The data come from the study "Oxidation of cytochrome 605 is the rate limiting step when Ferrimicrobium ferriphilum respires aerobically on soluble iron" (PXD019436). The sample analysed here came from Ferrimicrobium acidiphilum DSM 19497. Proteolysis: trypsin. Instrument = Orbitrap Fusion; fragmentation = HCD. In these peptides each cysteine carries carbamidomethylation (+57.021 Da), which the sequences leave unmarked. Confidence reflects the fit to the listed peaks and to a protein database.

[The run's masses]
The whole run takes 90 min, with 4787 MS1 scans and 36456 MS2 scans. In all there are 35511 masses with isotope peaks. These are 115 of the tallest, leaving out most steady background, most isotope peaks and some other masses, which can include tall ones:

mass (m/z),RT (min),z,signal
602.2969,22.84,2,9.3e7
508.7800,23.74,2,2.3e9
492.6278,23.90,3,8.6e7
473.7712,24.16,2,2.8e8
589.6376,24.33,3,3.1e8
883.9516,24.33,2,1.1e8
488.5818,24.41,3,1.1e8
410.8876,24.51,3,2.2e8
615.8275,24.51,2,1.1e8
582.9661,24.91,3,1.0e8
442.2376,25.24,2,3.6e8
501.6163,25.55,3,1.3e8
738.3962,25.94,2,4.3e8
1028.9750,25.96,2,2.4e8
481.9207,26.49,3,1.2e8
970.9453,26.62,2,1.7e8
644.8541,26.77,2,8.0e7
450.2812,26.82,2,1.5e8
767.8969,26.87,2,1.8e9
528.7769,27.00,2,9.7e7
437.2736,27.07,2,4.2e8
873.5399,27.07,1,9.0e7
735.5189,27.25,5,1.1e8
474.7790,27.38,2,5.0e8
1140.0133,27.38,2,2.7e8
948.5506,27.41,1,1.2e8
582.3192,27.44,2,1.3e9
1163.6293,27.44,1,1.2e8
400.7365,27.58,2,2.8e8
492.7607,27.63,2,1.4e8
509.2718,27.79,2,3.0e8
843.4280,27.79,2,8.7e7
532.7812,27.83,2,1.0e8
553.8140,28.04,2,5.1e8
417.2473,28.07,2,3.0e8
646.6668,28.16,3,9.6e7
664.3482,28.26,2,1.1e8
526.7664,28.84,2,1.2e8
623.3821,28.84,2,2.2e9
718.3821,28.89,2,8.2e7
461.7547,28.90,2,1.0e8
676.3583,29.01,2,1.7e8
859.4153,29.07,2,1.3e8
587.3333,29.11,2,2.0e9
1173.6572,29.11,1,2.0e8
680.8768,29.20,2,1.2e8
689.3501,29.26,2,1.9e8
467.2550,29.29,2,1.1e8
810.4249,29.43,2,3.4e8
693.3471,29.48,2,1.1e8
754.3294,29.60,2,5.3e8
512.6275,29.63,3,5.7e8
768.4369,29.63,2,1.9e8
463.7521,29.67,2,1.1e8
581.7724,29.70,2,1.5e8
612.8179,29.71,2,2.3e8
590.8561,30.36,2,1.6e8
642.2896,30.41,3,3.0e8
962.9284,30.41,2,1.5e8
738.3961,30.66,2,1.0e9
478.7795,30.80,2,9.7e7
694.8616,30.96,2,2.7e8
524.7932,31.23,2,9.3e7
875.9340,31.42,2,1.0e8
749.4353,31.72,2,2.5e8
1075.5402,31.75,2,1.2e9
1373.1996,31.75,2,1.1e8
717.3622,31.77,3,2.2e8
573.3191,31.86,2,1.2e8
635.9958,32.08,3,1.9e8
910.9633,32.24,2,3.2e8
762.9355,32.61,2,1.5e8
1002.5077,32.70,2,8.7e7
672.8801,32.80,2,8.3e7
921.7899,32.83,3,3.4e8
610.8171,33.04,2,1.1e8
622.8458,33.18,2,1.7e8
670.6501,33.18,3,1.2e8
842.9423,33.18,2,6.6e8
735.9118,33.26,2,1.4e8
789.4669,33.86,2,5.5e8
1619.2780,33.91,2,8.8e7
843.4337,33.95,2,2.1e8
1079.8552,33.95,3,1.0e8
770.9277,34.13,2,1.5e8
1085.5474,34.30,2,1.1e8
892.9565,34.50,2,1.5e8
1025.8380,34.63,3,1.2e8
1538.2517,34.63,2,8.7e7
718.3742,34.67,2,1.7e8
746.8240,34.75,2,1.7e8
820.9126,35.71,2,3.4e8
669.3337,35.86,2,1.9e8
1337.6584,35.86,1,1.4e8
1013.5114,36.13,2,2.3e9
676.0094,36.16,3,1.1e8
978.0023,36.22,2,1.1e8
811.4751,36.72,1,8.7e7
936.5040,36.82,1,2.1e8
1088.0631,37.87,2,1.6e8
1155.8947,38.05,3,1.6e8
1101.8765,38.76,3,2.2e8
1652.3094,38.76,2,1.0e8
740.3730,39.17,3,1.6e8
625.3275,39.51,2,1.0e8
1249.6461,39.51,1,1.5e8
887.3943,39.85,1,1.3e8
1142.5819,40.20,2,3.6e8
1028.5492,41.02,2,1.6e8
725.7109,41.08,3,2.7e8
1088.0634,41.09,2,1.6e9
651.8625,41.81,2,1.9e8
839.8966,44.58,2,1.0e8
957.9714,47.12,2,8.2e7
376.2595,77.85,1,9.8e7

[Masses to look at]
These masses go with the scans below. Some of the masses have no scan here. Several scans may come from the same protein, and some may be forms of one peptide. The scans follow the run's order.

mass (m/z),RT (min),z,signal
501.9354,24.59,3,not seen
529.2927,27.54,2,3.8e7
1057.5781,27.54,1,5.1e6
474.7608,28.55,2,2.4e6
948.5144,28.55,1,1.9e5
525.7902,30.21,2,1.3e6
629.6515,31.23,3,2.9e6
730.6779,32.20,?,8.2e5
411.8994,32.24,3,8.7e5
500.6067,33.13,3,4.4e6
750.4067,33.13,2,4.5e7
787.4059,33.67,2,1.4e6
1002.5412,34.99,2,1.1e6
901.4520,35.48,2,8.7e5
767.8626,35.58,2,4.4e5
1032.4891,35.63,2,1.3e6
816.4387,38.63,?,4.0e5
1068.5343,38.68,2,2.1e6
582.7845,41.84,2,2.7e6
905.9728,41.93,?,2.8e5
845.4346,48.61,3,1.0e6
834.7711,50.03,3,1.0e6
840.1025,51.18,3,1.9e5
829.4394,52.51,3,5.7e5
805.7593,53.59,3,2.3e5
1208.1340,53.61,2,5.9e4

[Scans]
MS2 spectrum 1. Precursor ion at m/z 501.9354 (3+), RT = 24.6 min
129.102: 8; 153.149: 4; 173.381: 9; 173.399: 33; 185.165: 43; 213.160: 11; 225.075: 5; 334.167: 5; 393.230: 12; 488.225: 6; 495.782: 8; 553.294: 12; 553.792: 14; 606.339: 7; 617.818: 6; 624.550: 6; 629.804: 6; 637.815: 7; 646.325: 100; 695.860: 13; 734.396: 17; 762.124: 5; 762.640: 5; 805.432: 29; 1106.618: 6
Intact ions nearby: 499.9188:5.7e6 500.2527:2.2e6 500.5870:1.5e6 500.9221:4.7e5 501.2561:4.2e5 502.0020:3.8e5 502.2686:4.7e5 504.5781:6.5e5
First choice: LVGEDGKAQLFNGR
Certainty: 99%
Alternatives: -
From: DNA-directed RNA polymerase subunit beta (rpoB, A0A0D8FWV3)
Matched peaks: a2 at 185.17, b2 at 213.16, y9^2+ at 495.78, y10^2+ at 553.29, y10^2+ isotope at 553.79, y5 at 606.34, y11^2+ at 617.82, y12-NH3^2+ at 637.82, y12^2+ at 646.33, y13^2+ at 695.86, y6 at 734.40, y7 at 805.43

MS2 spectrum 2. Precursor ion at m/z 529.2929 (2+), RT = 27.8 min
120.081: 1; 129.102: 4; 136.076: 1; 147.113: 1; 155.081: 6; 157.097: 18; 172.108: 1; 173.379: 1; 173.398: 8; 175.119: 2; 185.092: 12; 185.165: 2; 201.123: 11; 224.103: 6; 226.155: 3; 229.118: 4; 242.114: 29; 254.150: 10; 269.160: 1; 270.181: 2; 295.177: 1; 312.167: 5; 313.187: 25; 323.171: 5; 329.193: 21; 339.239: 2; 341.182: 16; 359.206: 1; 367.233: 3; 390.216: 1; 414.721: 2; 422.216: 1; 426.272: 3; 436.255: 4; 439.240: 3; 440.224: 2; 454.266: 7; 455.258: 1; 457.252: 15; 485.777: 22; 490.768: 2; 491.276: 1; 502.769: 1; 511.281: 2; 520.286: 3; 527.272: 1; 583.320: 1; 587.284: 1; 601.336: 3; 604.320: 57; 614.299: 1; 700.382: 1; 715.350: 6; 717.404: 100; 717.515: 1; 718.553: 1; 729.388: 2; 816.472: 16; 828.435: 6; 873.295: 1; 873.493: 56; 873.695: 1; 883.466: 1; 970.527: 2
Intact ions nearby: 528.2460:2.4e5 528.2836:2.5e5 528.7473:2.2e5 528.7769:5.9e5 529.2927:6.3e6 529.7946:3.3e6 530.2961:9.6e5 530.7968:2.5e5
First choice: SPGVLFQPGR
Certainty: 99%
Alternatives: -
From: DNA-directed RNA polymerase subunit beta (rpoB, A0A0D8FWV3)
Matched peaks: F immonium at 120.08, internal PG at 155.08, a2 at 157.10, y1 at 175.12, b2 at 185.09, b3-H2O at 224.10, b3 at 242.11, internal PGV at 254.15, internal GVL at 270.18, y3-NH3 at 312.17, a4 at 313.19, b4-H2O at 323.17, y3 at 329.19, b4 at 341.18, y6^2+ at 359.21, internal PGVL at 367.23, a5 at 426.27, b5-H2O at 436.26, y4-H2O at 439.24, y4-NH3 at 440.22, b5 at 454.27, y4 at 457.25, y9^2+ at 485.78, parent-H2O^2+ at 520.29, b6-H2O at 583.32, b6 at 601.34, y5 at 604.32, y6-NH3 at 700.38, y6 at 717.40, b7 at 729.39, y7 at 816.47, y8 at 873.49, b9 at 883.47

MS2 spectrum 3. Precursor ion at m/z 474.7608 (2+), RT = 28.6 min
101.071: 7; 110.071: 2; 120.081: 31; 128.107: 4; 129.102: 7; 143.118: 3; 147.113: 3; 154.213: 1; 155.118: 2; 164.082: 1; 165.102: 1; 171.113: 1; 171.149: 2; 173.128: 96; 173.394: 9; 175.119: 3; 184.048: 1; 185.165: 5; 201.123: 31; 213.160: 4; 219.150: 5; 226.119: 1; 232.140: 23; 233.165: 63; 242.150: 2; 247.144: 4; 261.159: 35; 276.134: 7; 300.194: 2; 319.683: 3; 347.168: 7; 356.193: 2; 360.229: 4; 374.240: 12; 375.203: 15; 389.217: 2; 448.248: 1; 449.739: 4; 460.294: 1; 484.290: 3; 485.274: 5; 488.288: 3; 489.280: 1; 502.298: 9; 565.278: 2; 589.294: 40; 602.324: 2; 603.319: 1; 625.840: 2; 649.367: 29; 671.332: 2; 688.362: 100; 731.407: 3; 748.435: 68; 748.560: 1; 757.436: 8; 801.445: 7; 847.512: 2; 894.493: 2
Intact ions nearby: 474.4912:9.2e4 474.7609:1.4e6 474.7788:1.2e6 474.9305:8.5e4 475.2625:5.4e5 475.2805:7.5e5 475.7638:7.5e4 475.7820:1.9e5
First choice: FIVLEDGR
Certainty: 99%
Alternatives: -
From: NADH:ubiquinone reductase (non-electrogenic) (FEAC_06080, A0A0D8FW41)
Matched peaks: F immonium at 120.08, y1 at 175.12, internal IV-CO at 185.17, internal IV at 213.16, y2 at 232.14, a2 at 233.17, b2 at 261.16, y3 at 347.17, b3 at 360.23, y5 at 589.29, y6-NH3 at 671.33, y6 at 688.36, y7 at 801.45

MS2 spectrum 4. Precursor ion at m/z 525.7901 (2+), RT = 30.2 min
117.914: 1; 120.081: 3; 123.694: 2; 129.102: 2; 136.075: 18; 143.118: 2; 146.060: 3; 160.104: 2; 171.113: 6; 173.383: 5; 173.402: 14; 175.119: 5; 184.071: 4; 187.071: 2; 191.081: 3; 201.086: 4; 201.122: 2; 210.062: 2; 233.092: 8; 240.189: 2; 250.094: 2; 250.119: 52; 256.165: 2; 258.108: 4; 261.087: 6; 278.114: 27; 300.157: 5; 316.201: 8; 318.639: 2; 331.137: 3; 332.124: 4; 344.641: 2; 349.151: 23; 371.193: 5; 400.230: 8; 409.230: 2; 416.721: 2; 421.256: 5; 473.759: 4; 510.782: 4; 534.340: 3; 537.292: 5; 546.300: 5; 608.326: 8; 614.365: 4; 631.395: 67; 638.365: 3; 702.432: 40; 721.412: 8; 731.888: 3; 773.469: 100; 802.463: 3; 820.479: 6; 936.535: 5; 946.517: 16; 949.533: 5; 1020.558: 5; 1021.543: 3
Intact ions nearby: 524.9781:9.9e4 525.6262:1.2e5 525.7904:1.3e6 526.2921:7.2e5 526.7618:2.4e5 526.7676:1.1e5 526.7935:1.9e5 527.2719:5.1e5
First choice: NYAAPIFVR
Certainty: 99%
Alternatives: -
From: DNA-directed RNA polymerase subunit beta (rpoB, A0A0D8FWV3)
Matched peaks: F immonium at 120.08, Y immonium at 136.08, y1 at 175.12, a2 at 250.12, b2-NH3 at 261.09, b2 at 278.11, y5^2+ at 316.20, b3-H2O at 331.14, b3-NH3 at 332.12, b3 at 349.15, y3 at 421.26, y4 at 534.34, y5-NH3 at 614.37, y5 at 631.40, y6 at 702.43, y7 at 773.47, y8 at 936.54

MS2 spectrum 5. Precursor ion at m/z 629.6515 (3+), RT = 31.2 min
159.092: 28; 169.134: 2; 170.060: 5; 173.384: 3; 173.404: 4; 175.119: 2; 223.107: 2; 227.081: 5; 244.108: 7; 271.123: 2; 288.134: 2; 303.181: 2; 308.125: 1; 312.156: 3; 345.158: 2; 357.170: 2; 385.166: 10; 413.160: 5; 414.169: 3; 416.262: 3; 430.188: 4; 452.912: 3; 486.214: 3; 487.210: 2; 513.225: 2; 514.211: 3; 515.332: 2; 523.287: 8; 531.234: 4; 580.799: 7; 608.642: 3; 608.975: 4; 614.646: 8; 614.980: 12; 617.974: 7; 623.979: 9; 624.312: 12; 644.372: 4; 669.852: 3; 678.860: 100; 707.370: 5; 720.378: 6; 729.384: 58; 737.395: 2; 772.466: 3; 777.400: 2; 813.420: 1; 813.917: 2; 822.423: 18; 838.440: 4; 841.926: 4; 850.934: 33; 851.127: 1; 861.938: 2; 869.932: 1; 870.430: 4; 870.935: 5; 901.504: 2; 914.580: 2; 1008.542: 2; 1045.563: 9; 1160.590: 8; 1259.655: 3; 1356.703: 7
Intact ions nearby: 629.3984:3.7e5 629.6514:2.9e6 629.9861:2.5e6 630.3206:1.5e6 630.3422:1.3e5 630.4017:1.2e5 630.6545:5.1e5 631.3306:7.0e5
First choice: WGWTPVDGSEKEVIQR
Certainty: 99%
Alternatives: -
From: DNA-directed RNA polymerase subunit beta (rpoB, A0A0D8FWV3)
Matched peaks: W immonium at 159.09, y1 at 175.12, b2 at 244.11, internal WT at 288.13, y2 at 303.18, internal PVD at 312.16, internal GWT at 345.16, y3 at 416.26, b3 at 430.19, b4-H2O at 513.23, y4 at 515.33, y9^2+ at 523.29, b4 at 531.23, y10^2+ at 580.80, parent-NH3^3+ at 623.98, parent-NH3^3+ isotope at 624.31, y5 at 644.37, y12-H2O^2+ at 669.85, y12^2+ at 678.86, y13-H2O^2+ at 720.38, y13^2+ at 729.38, y6 at 772.47, y14-H2O^2+ at 813.42, y14-NH3^2+ at 813.92, y14^2+ at 822.42, y15-H2O^2+ at 841.93, y15^2+ at 850.93, y7 at 901.50, y9 at 1045.56, y10 at 1160.59, y11 at 1259.66, y12 at 1356.70

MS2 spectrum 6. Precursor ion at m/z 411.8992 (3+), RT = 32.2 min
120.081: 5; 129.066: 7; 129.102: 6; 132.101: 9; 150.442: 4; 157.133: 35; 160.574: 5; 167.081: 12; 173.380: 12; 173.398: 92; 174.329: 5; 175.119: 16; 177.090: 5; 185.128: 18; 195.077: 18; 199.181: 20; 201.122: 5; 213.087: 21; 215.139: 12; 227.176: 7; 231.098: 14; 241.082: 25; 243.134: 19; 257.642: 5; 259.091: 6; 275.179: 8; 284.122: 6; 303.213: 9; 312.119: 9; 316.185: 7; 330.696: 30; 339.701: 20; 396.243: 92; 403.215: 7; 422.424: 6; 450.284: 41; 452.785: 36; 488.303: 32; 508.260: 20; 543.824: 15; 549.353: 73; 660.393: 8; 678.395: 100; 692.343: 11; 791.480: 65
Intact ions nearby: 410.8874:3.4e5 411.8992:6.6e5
First choice: EEALLEVFKR
Certainty: 99%
Alternatives: -
From: DNA-directed RNA polymerase subunit beta (rpoB, A0A0D8FWV3)
Matched peaks: F immonium at 120.08, internal AL-CO at 157.13, y1 at 175.12, internal AL at 185.13, internal LL-CO at 199.18, internal LE-CO at 215.14, internal LL at 227.18, a2 at 231.10, b2-H2O at 241.08, internal LE at 243.13, b2 at 259.09, y4^2+ at 275.18, y2 at 303.21, b3-H2O at 312.12, y5-H2O^2+ at 330.70, y5^2+ at 339.70, y6^2+ at 396.24, y3 at 450.28, y7^2+ at 452.79, y8^2+ at 488.30, y9-H2O^2+ at 543.82, y4 at 549.35, y5-H2O at 660.39, y5 at 678.40, y6 at 791.48

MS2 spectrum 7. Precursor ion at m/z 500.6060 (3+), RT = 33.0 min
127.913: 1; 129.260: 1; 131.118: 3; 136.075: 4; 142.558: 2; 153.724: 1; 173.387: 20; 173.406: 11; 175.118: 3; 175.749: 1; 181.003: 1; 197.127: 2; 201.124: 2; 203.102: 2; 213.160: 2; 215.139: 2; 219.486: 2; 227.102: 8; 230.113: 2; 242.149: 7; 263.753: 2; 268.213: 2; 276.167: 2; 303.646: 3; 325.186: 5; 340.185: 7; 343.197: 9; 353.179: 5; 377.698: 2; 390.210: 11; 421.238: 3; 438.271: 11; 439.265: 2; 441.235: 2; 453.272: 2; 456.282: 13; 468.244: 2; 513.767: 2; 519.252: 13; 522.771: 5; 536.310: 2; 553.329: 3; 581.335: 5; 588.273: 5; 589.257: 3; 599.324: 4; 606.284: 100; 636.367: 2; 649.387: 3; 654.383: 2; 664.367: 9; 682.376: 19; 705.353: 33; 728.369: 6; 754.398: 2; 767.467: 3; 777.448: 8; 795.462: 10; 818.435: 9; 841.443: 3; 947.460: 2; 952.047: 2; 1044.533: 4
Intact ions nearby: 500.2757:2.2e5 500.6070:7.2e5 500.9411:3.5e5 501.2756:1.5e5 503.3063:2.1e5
First choice: LQTLPELVSENTR
Certainty: 99%
Alternatives: -
From: Chromosome partition protein Smc (smc2, A0A0D8FWG2)
Matched peaks: y1 at 175.12, internal TL-H2O at 197.13, internal LV at 213.16, internal TL at 215.14, internal PE at 227.10, internal QT at 230.11, b2 at 242.15, y2 at 276.17, y5^2+ at 303.65, b3-H2O at 325.19, internal LPE at 340.19, b3 at 343.20, y6^2+ at 353.18, y3 at 390.21, b4-H2O at 438.27, internal TLPE at 441.24, internal LPEL at 453.27, b4 at 456.28, y9-H2O^2+ at 513.77, y4 at 519.25, y9^2+ at 522.77, b5-NH3 at 536.31, b5 at 553.33, y5-H2O at 588.27, y5-NH3 at 589.26, y5 at 606.28, a6 at 654.38, b6-H2O at 664.37, b6 at 682.38, y6 at 705.35, a7 at 767.47, b7-H2O at 777.45, b7 at 795.46, y7 at 818.44, y9 at 1044.53

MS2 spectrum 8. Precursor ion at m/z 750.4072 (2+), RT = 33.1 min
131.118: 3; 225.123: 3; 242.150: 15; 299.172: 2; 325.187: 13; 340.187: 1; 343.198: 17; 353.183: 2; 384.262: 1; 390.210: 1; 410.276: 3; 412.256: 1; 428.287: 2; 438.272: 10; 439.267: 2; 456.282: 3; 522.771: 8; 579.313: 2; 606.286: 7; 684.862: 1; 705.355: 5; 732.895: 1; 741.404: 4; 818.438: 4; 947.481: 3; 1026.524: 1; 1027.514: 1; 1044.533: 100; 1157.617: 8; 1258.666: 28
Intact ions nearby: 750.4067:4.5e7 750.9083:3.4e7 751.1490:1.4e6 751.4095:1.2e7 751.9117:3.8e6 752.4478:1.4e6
The same neutral mass as scan 7, at another charge and at about the same time. The peaks in common include that scan's b4, y3, y5, y6, y6^2+, y7, y9 and y9^2+.
First choice: LQTLPELVSENTR
Certainty: 99%
Alternatives: -
From: Chromosome partition protein Smc (smc2, A0A0D8FWG2)
Matched peaks: b2-NH3 at 225.12, b2 at 242.15, b3-H2O at 325.19, internal LPE at 340.19, b3 at 343.20, y6^2+ at 353.18, y3 at 390.21, a4 at 428.29, b4-H2O at 438.27, b4 at 456.28, y9^2+ at 522.77, y10^2+ at 579.31, y5 at 606.29, y12-H2O^2+ at 684.86, y6 at 705.36, parent-H2O^2+ at 741.40, y7 at 818.44, y8 at 947.48, y9-H2O at 1026.52, y9-NH3 at 1027.51, y9 at 1044.53, y10 at 1157.62, y11 at 1258.67

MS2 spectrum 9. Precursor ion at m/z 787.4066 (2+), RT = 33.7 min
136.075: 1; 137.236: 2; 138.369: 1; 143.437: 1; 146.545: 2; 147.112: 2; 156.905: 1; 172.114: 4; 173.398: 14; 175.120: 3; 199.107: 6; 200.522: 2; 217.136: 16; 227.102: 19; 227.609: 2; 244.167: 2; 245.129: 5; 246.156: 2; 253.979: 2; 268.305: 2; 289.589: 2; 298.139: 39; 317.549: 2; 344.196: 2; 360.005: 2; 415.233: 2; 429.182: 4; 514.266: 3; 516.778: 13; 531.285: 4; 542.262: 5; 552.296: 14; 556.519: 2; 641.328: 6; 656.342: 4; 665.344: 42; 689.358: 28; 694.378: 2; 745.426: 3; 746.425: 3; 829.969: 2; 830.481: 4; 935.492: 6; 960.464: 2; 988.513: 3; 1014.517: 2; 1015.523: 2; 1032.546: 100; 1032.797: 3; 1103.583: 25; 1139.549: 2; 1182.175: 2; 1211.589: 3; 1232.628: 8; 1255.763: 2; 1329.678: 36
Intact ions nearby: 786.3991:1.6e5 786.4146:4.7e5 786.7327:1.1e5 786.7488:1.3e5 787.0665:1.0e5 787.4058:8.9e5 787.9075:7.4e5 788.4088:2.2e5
First choice: MIPEAPFVGTGVEAR
Certainty: 99%
Alternatives: -
From: DNA-directed RNA polymerase subunit beta (rpoB, A0A0D8FWV3)
Matched peaks: y1 at 175.12, internal PE-CO at 199.11, a2 at 217.14, internal PE at 227.10, b2 at 245.13, y2 at 246.16, internal PEA at 298.14, internal PFV at 344.20, internal APFV at 415.23, y5-NH3 at 514.27, y10^2+ at 516.78, y5 at 531.29, b5 at 542.26, y11^2+ at 552.30, internal PEAPFV at 641.33, y13-H2O^2+ at 656.34, y13^2+ at 665.34, y7 at 689.36, y9 at 935.49, y10-NH3 at 1015.52, y10 at 1032.55, y11 at 1103.58, y12 at 1232.63, y13 at 1329.68

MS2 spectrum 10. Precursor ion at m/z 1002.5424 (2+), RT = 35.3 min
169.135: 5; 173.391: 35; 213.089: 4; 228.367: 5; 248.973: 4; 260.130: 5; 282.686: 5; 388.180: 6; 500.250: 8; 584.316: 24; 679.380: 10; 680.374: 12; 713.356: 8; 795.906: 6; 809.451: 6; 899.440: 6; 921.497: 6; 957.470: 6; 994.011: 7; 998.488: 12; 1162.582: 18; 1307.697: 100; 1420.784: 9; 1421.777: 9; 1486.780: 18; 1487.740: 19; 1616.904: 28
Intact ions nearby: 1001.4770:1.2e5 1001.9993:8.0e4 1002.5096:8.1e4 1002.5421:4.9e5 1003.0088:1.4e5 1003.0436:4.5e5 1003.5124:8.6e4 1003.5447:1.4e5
First choice: ATNTPVLPLVVADEPPSQR
Certainty: 90%
Alternatives: -
From: Chromosome partition protein Smc (smc2, A0A0D8FWG2)
Matched peaks: b4 at 388.18, y5 at 584.32, b7-H2O at 679.38, b7-NH3 at 680.37, y6 at 713.36, parent-NH3^2+ at 994.01, y9 at 998.49, y12 at 1307.70, b14 at 1420.78, b14 isotope at 1421.78, y15 at 1616.90

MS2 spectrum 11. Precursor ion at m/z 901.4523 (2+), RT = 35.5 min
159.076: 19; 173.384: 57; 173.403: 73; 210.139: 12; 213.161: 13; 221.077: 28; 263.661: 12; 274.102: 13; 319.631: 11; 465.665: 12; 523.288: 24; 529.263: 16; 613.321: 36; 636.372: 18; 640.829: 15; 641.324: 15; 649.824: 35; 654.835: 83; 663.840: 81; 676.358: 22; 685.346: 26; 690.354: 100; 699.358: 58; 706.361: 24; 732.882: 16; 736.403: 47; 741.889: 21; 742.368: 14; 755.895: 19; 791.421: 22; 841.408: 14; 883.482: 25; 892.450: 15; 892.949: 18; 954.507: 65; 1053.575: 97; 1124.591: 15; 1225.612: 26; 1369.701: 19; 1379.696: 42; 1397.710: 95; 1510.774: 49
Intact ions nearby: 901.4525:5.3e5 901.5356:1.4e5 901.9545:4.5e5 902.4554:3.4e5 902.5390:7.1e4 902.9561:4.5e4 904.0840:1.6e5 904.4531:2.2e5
First choice: VIGSEHIFAVGDTALASD
Certainty: 99%
Alternatives: -
From: NADH:ubiquinone reductase (non-electrogenic) (FEAC_06080, A0A0D8FW41)
Matched peaks: internal AS at 159.08, b2 at 213.16, y2 at 221.08, y3-H2O at 274.10, b12^2+ at 613.32, y13-H2O^2+ at 649.82, b13-H2O^2+ at 654.84, b13^2+ at 663.84, b14-H2O^2+ at 690.35, b14^2+ at 699.36, b7 at 736.40, b15^2+ at 755.90, b16^2+ at 791.42, b8 at 883.48, parent-H2O^2+ at 892.45, parent-NH3^2+ at 892.95, b9 at 954.51, b10 at 1053.58, b12 at 1225.61, b14-H2O at 1379.70, b14 at 1397.71, b15 at 1510.77

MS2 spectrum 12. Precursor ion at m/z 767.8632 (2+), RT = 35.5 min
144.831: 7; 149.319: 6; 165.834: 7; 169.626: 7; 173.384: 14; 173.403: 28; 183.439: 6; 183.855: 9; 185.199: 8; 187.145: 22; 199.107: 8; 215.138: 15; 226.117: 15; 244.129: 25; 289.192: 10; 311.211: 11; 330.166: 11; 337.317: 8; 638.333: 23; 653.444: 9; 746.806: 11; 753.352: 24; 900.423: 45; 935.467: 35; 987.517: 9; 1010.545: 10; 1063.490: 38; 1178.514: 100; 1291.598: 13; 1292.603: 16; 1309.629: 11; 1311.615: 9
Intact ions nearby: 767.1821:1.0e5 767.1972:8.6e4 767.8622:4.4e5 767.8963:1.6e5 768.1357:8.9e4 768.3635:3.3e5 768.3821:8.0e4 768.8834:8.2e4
First choice: AATIDYFDQFSTR
Certainty: 99%
Alternatives: -
From: Long-chain-fatty-acid--CoA ligase (lcfB1, A0A0D8FUR8)
Matched peaks: internal TI-CO at 187.15, internal TI at 215.14, b3-H2O at 226.12, b3 at 244.13, internal TID at 330.17, y5 at 638.33, y6 at 753.35, y7 at 900.42, y8 at 1063.49, y9 at 1178.51, y10 at 1291.60, y10 isotope at 1292.60

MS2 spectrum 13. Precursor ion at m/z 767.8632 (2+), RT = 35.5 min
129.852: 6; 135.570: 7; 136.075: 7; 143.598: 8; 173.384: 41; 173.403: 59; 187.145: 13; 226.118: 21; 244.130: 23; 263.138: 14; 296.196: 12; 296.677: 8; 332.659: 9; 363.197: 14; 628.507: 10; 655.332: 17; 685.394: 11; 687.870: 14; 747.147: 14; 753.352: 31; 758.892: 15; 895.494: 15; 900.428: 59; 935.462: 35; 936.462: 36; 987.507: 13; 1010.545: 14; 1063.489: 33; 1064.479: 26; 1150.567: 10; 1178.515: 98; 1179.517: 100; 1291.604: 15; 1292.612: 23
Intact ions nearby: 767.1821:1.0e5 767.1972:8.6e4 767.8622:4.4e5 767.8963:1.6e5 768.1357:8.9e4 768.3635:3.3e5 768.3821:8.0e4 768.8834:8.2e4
The same precursor as scan 12 and at about the same time. Recurring here: that scan's b3, y6, y7, y8, y9 and y10.
First choice: AATIDYFDQFSTR
Certainty: 99%
Alternatives: -
From: Long-chain-fatty-acid--CoA ligase (lcfB1, A0A0D8FUR8)
Matched peaks: Y immonium at 136.08, b3-H2O at 226.12, b3 at 244.13, y3 at 363.20, y6 at 753.35, y7 at 900.43, y8 at 1063.49, y9 at 1178.52, y9 isotope at 1179.52, y10 at 1291.60, y10 isotope at 1292.61

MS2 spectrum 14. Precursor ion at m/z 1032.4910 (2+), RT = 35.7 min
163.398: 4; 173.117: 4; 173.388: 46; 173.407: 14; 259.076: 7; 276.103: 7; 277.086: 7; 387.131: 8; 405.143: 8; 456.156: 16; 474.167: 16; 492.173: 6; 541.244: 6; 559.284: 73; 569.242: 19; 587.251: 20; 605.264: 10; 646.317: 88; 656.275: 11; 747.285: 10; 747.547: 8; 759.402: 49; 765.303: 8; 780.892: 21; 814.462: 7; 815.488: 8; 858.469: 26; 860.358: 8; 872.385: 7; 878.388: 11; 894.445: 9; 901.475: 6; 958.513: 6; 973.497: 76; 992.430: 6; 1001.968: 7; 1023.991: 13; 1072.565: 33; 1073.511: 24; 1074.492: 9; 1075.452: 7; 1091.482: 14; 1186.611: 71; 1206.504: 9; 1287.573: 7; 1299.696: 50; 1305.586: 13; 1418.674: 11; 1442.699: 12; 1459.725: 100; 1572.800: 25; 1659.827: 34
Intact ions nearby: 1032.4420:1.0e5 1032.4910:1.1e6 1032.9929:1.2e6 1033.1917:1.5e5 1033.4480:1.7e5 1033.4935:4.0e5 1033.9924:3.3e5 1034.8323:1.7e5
First choice: EM[+15.9949]QSLCLNVDVLSPTGER
Certainty: 99%
Alternatives: -
From: DNA-directed RNA polymerase subunit beta (rpoB, A0A0D8FWV3)
Matched peaks: b2-H2O at 259.08, internal M[+15.9949]Q at 276.10, b2 at 277.09, b3-H2O at 387.13, b3 at 405.14, b4-H2O at 474.17, b4 at 492.17, y5 at 559.28, b5-H2O at 587.25, b5 at 605.26, y6 at 646.32, b6-H2O at 747.29, y7 at 759.40, b6 at 765.30, y8 at 858.47, b7-H2O at 860.36, b7 at 878.39, y16^2+ at 894.45, y9 at 973.50, b8 at 992.43, parent-NH3^2+ at 1023.99, y10 at 1072.57, b9 at 1091.48, y11 at 1186.61, b10 at 1206.50, b11-H2O at 1287.57, y12 at 1299.70, b11 at 1305.59, b12 at 1418.67, y13-NH3 at 1442.70, y13 at 1459.73, y14 at 1572.80, y15 at 1659.83

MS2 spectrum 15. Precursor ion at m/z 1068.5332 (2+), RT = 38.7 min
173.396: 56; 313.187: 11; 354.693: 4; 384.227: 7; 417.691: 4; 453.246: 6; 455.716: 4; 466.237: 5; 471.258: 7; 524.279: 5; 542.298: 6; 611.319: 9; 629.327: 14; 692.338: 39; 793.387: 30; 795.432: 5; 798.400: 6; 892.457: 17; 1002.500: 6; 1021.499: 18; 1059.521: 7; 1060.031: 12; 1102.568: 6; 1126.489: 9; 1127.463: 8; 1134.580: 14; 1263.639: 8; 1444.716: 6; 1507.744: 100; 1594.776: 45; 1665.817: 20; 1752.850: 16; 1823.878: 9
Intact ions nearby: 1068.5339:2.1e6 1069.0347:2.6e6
First choice: ALQASASPFELEVTPEGFSR
Certainty: 99%
Alternatives: -
From: Long-chain-fatty-acid--CoA ligase (lcfB1, A0A0D8FUR8)
Matched peaks: b3 at 313.19, b4 at 384.23, b5-H2O at 453.25, y4 at 466.24, b5 at 471.26, b6-H2O at 524.28, b6 at 542.30, b7-H2O at 611.32, b7 at 629.33, y6 at 692.34, y7 at 793.39, y8 at 892.46, b10 at 1002.50, y9 at 1021.50, parent-H2O^2+ at 1059.52, parent-NH3^2+ at 1060.03, y10 at 1134.58, y11 at 1263.64, b14 at 1444.72, y13 at 1507.74, y14 at 1594.78, y15 at 1665.82, y16 at 1752.85, y17 at 1823.88

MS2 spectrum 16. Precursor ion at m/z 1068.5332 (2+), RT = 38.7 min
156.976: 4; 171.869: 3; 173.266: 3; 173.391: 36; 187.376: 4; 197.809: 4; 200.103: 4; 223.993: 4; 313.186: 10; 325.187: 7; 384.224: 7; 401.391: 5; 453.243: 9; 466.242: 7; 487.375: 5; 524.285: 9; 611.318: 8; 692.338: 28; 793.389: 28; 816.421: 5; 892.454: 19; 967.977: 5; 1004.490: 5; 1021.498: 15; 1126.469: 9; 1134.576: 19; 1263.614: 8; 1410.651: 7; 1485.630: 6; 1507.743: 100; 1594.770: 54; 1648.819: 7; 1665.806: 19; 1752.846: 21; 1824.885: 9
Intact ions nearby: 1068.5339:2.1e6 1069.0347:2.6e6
The same precursor as scan 15 and at about the same time. Recurring here: scan 15's y8, y9, y10, y11, y13, y14, y15 and y16.
First choice: ALQASASPFELEVTPEGFSR
Certainty: 99%
Alternatives: -
From: Long-chain-fatty-acid--CoA ligase (lcfB1, A0A0D8FUR8)
Matched peaks: internal QA at 200.10, b3 at 313.19, b4 at 384.22, b5-H2O at 453.24, y4 at 466.24, b6-H2O at 524.29, b7-H2O at 611.32, y6 at 692.34, y7 at 793.39, y8 at 892.45, y9 at 1021.50, y10 at 1134.58, y11 at 1263.61, y13 at 1507.74, y14 at 1594.77, y15 at 1665.81, y16 at 1752.85

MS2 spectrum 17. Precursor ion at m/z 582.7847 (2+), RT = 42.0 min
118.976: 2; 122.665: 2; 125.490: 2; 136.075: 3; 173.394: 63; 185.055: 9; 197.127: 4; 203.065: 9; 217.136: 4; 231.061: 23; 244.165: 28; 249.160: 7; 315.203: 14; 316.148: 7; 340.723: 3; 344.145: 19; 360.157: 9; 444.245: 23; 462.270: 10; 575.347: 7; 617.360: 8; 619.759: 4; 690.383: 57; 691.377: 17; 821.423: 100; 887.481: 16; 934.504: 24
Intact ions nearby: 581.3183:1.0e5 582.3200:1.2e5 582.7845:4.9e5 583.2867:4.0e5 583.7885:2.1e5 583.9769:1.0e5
First choice: DDIMDIFAPK
Certainty: 99%
Alternatives: -
From: Heptaprenyl diphosphate synthase component 2 (hepT, A0A0D8FXI8)
Matched peaks: a2 at 203.07, b2 at 231.06, y2 at 244.17, y3 at 315.20, a3 at 316.15, b3 at 344.15, internal DIM at 360.16, y4 at 462.27, y6 at 690.38, y7 at 821.42, y8 at 934.50

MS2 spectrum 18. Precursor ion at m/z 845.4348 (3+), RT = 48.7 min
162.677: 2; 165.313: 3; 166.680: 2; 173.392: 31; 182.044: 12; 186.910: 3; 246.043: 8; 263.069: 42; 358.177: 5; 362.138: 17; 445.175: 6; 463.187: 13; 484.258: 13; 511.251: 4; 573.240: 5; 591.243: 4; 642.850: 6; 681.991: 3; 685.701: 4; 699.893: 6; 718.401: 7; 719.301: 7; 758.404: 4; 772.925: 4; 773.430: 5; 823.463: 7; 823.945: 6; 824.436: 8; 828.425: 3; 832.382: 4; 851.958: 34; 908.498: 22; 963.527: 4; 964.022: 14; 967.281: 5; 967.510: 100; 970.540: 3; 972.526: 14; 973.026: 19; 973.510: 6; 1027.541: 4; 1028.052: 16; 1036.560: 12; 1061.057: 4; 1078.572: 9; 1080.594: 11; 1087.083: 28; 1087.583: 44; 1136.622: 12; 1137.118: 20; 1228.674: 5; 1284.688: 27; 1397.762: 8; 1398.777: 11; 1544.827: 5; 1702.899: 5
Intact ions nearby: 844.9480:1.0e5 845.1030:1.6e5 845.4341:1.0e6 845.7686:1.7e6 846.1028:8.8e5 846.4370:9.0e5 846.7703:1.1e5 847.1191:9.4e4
First choice: DM[+15.9949]VTQQLGTFLGFIPHW[+31.9898]NIIR
Certainty: 80%
Alternatives: -
From: NADH-quinone oxidoreductase subunit H (nqo8, A0A0D8FWK4), if the peptide is right
Matched peaks: b2 at 263.07, b3 at 362.14, b4-H2O at 445.18, b4 at 463.19, y7^2+ at 484.26, b5-H2O at 573.24, b5 at 591.24, y10^2+ at 642.85, b6 at 719.30, y12^2+ at 772.93, y12^2+ isotope at 773.43, b7 at 832.38, y14^2+ at 851.96, y15^2+ at 908.50, y16-H2O^2+ at 963.53, y16-NH3^2+ at 964.02, y7 at 967.51, y16^2+ at 972.53, y16^2+ isotope at 973.03, y17-H2O^2+ at 1027.54, y17-NH3^2+ at 1028.05, y17^2+ at 1036.56, y18-NH3^2+ at 1078.57, y8 at 1080.59, y18^2+ at 1087.08, y18^2+ isotope at 1087.58, y19^2+ at 1136.62, y19^2+ isotope at 1137.12, y10 at 1284.69, y11 at 1397.76, y11 isotope at 1398.78, y12 at 1544.83, y14 at 1702.90

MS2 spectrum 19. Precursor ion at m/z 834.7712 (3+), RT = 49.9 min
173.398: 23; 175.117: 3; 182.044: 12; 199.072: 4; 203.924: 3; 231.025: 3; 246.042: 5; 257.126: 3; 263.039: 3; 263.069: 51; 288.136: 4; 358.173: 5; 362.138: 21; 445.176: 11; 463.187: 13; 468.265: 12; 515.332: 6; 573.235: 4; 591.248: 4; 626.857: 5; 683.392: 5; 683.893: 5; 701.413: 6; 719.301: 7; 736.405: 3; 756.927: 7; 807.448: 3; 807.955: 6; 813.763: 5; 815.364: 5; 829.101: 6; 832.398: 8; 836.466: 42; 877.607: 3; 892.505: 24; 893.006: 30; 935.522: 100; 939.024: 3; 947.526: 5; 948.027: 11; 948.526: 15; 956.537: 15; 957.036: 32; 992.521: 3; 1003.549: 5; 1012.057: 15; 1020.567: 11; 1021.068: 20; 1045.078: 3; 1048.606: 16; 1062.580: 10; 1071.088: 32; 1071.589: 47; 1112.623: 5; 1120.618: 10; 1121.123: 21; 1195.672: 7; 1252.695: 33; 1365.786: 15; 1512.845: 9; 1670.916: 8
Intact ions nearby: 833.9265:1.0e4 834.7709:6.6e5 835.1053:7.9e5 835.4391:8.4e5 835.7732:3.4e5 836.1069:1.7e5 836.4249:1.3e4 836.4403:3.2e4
First choice: DM[+15.9949]VTQQLGTFLGFIPHWNIIR
Certainty: 99%
Alternatives: -
From: NADH-quinone oxidoreductase subunit H (nqo8, A0A0D8FWK4)
Matched peaks: y1 at 175.12, b2-CH4SO at 199.07, internal QQ at 257.13, b2 at 263.07, internal TQQ at 358.17, b3 at 362.14, b4-H2O at 445.18, b4 at 463.19, y7^2+ at 468.27, y4 at 515.33, b5-H2O at 573.24, b5 at 591.25, y10^2+ at 626.86, y11^2+ at 683.39, y11^2+ isotope at 683.89, y5 at 701.41, b6 at 719.30, y12^2+ at 756.93, y13^2+ at 807.45, y13^2+ isotope at 807.96, b7-NH3 at 815.36, parent-NH3^3+ at 829.10, b7 at 832.40, y15^2+ at 892.51, y15^2+ isotope at 893.01, y7 at 935.52, y16-H2O^2+ at 947.53, y16-NH3^2+ at 948.03, y16-NH3^2+ isotope at 948.53, y16^2+ at 956.54, y16^2+ isotope at 957.04, y17-NH3^2+ at 1012.06, y17^2+ at 1020.57, y17^2+ isotope at 1021.07, y8 at 1048.61, y18-NH3^2+ at 1062.58, y18^2+ at 1071.09, y18^2+ isotope at 1071.59, y19^2+ at 1120.62, y19^2+ isotope at 1121.12, y9 at 1195.67, y10 at 1252.70, y11 at 1365.79, y12 at 1512.85, y14 at 1670.92

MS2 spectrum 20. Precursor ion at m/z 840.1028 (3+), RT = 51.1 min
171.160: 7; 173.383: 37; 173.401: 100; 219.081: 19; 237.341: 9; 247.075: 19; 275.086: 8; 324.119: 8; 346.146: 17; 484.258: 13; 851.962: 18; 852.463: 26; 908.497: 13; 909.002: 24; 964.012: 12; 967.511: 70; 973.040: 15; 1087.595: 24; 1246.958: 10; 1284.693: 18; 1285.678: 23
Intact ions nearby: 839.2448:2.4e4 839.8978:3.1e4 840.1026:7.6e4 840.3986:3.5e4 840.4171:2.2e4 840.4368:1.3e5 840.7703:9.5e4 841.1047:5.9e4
First choice: DMVTQQLGTFLGFIPHW[+31.9898]NIIR
Certainty: 35%
Alternatives: -
From: NADH-quinone oxidoreductase subunit H (nqo8, A0A0D8FWK4), if the peptide is right
Matched peaks: a2 at 219.08, b2 at 247.08, b3 at 346.15, y7^2+ at 484.26, y14^2+ at 851.96, y14^2+ isotope at 852.46, y15^2+ at 908.50, y15^2+ isotope at 909.00, y16-NH3^2+ at 964.01, y7 at 967.51, y10 at 1284.69

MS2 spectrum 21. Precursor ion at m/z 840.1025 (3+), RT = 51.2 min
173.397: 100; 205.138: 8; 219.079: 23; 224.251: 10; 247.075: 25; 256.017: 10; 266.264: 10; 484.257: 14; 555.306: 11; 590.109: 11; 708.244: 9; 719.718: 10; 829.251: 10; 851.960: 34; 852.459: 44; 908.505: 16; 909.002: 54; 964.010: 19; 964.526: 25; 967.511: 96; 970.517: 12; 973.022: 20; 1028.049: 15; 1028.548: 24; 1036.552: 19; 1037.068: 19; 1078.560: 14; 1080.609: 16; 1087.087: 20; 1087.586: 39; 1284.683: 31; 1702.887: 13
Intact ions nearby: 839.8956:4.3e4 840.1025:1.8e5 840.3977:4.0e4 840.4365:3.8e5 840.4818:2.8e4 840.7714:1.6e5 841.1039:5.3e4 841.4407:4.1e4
First choice: DMVTQQLGTFLGFIPHW[+31.9898]NIIR
Certainty: 35%
Alternatives: -
From: NADH-quinone oxidoreductase subunit H (nqo8, A0A0D8FWK4), if the peptide is right
Matched peaks: a2 at 219.08, b2 at 247.08, y7^2+ at 484.26, y14^2+ at 851.96, y14^2+ isotope at 852.46, y15^2+ at 908.51, y16-NH3^2+ at 964.01, y7 at 967.51, y17-NH3^2+ at 1028.05, y17-NH3^2+ isotope at 1028.55, y17^2+ at 1036.55, y18-NH3^2+ at 1078.56, y8 at 1080.61, y18^2+ at 1087.09, y18^2+ isotope at 1087.59, y10 at 1284.68, y14 at 1702.89

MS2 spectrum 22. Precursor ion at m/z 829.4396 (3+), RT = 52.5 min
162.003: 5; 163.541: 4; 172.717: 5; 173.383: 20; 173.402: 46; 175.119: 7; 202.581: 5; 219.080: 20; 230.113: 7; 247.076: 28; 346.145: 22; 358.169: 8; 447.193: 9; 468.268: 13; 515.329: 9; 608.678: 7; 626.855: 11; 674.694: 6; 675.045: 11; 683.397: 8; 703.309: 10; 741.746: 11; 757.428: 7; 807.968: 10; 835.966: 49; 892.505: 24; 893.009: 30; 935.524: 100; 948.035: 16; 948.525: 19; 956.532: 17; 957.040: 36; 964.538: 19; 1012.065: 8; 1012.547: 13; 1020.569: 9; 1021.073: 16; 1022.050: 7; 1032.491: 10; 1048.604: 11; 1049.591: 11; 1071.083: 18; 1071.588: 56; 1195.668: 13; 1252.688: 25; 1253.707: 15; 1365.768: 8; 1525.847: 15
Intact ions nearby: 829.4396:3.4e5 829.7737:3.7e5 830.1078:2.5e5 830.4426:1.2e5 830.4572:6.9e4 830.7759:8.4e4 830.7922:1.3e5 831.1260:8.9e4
Compared with scan 19, this peptide measures about 15.99 Da lighter. Shared peaks include scan 19's y10, y10^2+, y11, y11^2+, y15^2+, y16^2+, y17^2+ and y18^2+. Shifted by that mass: that scan's b2 to 247.08, b3 to 346.15, b4 to 447.19, b6 to 703.31.
First choice: DMVTQQLGTFLGFIPHWNIIR
Certainty: 99%
Alternatives: -
From: NADH-quinone oxidoreductase subunit H (nqo8, A0A0D8FWK4)
Matched peaks: y1 at 175.12, a2 at 219.08, internal TQ at 230.11, b2 at 247.08, b3 at 346.15, b4 at 447.19, y7^2+ at 468.27, y4 at 515.33, y10^2+ at 626.86, y11^2+ at 683.40, b6 at 703.31, y14^2+ at 835.97, y15^2+ at 892.51, y15^2+ isotope at 893.01, y7 at 935.52, y16-NH3^2+ at 948.04, y16^2+ at 956.53, y16^2+ isotope at 957.04, y17-NH3^2+ at 1012.07, y17^2+ at 1020.57, y17^2+ isotope at 1021.07, y8 at 1048.60, y18^2+ at 1071.08, y9 at 1195.67, y10 at 1252.69, y11 at 1365.77

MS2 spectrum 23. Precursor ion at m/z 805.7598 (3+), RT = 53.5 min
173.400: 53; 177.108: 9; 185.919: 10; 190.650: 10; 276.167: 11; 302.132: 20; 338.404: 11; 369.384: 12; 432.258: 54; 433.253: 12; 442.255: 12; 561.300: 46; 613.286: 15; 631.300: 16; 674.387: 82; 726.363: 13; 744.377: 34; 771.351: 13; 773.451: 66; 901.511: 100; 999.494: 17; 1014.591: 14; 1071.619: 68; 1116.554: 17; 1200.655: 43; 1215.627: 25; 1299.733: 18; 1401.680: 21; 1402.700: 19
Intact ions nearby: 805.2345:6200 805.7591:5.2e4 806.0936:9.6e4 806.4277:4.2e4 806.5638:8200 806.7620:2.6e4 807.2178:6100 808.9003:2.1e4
First choice: AETLSEIGSQ[+0.9840]VVEGIQVIEGVTR
Certainty: 90%
Alternatives: -
From: AsnC family protein (FEAC_15840, A0A0D8FTP6)
Matched peaks: y2 at 276.17, b3 at 302.13, y4 at 432.26, y8-H2O^2+ at 442.26, y5 at 561.30, b6-H2O at 613.29, b6 at 631.30, y6 at 674.39, b7-H2O at 726.36, b7 at 744.38, y7 at 773.45, y8 at 901.51, y9 at 1014.59, y10 at 1071.62, b11 at 1116.55, y11 at 1200.66, b12 at 1215.63, y12 at 1299.73, b14 at 1401.68

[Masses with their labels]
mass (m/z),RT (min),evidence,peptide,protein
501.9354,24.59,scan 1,LVGEDGKAQLFNGR,rpoB
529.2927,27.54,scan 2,SPGVLFQPGR,rpoB
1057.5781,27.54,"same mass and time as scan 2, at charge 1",SPGVLFQPGR,rpoB
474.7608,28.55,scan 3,FIVLEDGR,NADH:ubiquinone reductase (non-electrogenic) (A0A0D8FW41)
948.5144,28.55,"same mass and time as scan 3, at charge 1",FIVLEDGR,NADH:ubiquinone reductase (non-electrogenic) (A0A0D8FW41)
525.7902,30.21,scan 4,NYAAPIFVR,rpoB
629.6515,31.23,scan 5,WGWTPVDGSEKEVIQR,rpoB
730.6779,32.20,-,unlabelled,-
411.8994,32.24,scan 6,EEALLEVFKR,rpoB
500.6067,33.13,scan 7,LQTLPELVSENTR,smc2
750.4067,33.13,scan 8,LQTLPELVSENTR,smc2
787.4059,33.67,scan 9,MIPEAPFVGTGVEAR,rpoB
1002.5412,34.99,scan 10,ATNTPVLPLVVADEPPSQR,smc2
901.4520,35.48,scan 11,VIGSEHIFAVGDTALASD,NADH:ubiquinone reductase (non-electrogenic) (A0A0D8FW41)
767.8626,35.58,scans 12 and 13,AATIDYFDQFSTR,lcfB1
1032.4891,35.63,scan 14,EM[+15.9949]QSLCLNVDVLSPTGER,rpoB
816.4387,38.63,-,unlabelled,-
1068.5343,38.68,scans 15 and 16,ALQASASPFELEVTPEGFSR,lcfB1
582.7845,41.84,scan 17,DDIMDIFAPK,hepT
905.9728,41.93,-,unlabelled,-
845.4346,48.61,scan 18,DM[+15.9949]VTQQLGTFLGFIPHW[+31.9898]NIIR (uncertain),"nqo8, if the peptide is right"
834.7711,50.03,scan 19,DM[+15.9949]VTQQLGTFLGFIPHWNIIR,nqo8
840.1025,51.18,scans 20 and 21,DMVTQQLGTFLGFIPHW[+31.9898]NIIR (only a guess),"nqo8, if the peptide is right"
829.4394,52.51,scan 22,DMVTQQLGTFLGFIPHWNIIR,nqo8
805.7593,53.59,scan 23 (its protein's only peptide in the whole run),AETLSEIGSQ[+0.9840]VVEGIQVIEGVTR,AsnC family protein (A0A0D8FTP6) (rests on one peptide)
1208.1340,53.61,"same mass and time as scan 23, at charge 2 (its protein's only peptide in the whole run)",AETLSEIGSQ[+0.9840]VVEGIQVIEGVTR,AsnC family protein (A0A0D8FTP6) (rests on one peptide)

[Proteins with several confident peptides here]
- Scans 1, 2, 4, 5, 6, 9 and 14: 7 peptides of DNA-directed RNA polymerase subunit beta (rpoB, A0A0D8FWV3). These scans cover residues 88-96, 142-151, 234-243, 601-615, 933-948, 1000-1013 and 1126-1143 of its 1183 residues.
- Scans 3 and 11: 2 peptides of NADH:ubiquinone reductase (non-electrogenic) (FEAC_06080, A0A0D8FW41). These scans cover residues 106-113 and 305-322 of its 431 residues.
- Scans 7, 8 and 10: 2 peptides of Chromosome partition protein Smc (smc2, A0A0D8FWG2). These scans cover residues 33-45 and 241-259 of its 286 residues.
- Scans 12, 13, 15 and 16: 2 peptides of Long-chain-fatty-acid--CoA ligase (lcfB1, A0A0D8FUR8). These scans cover residues 12-31 and 40-52 of its 552 residues.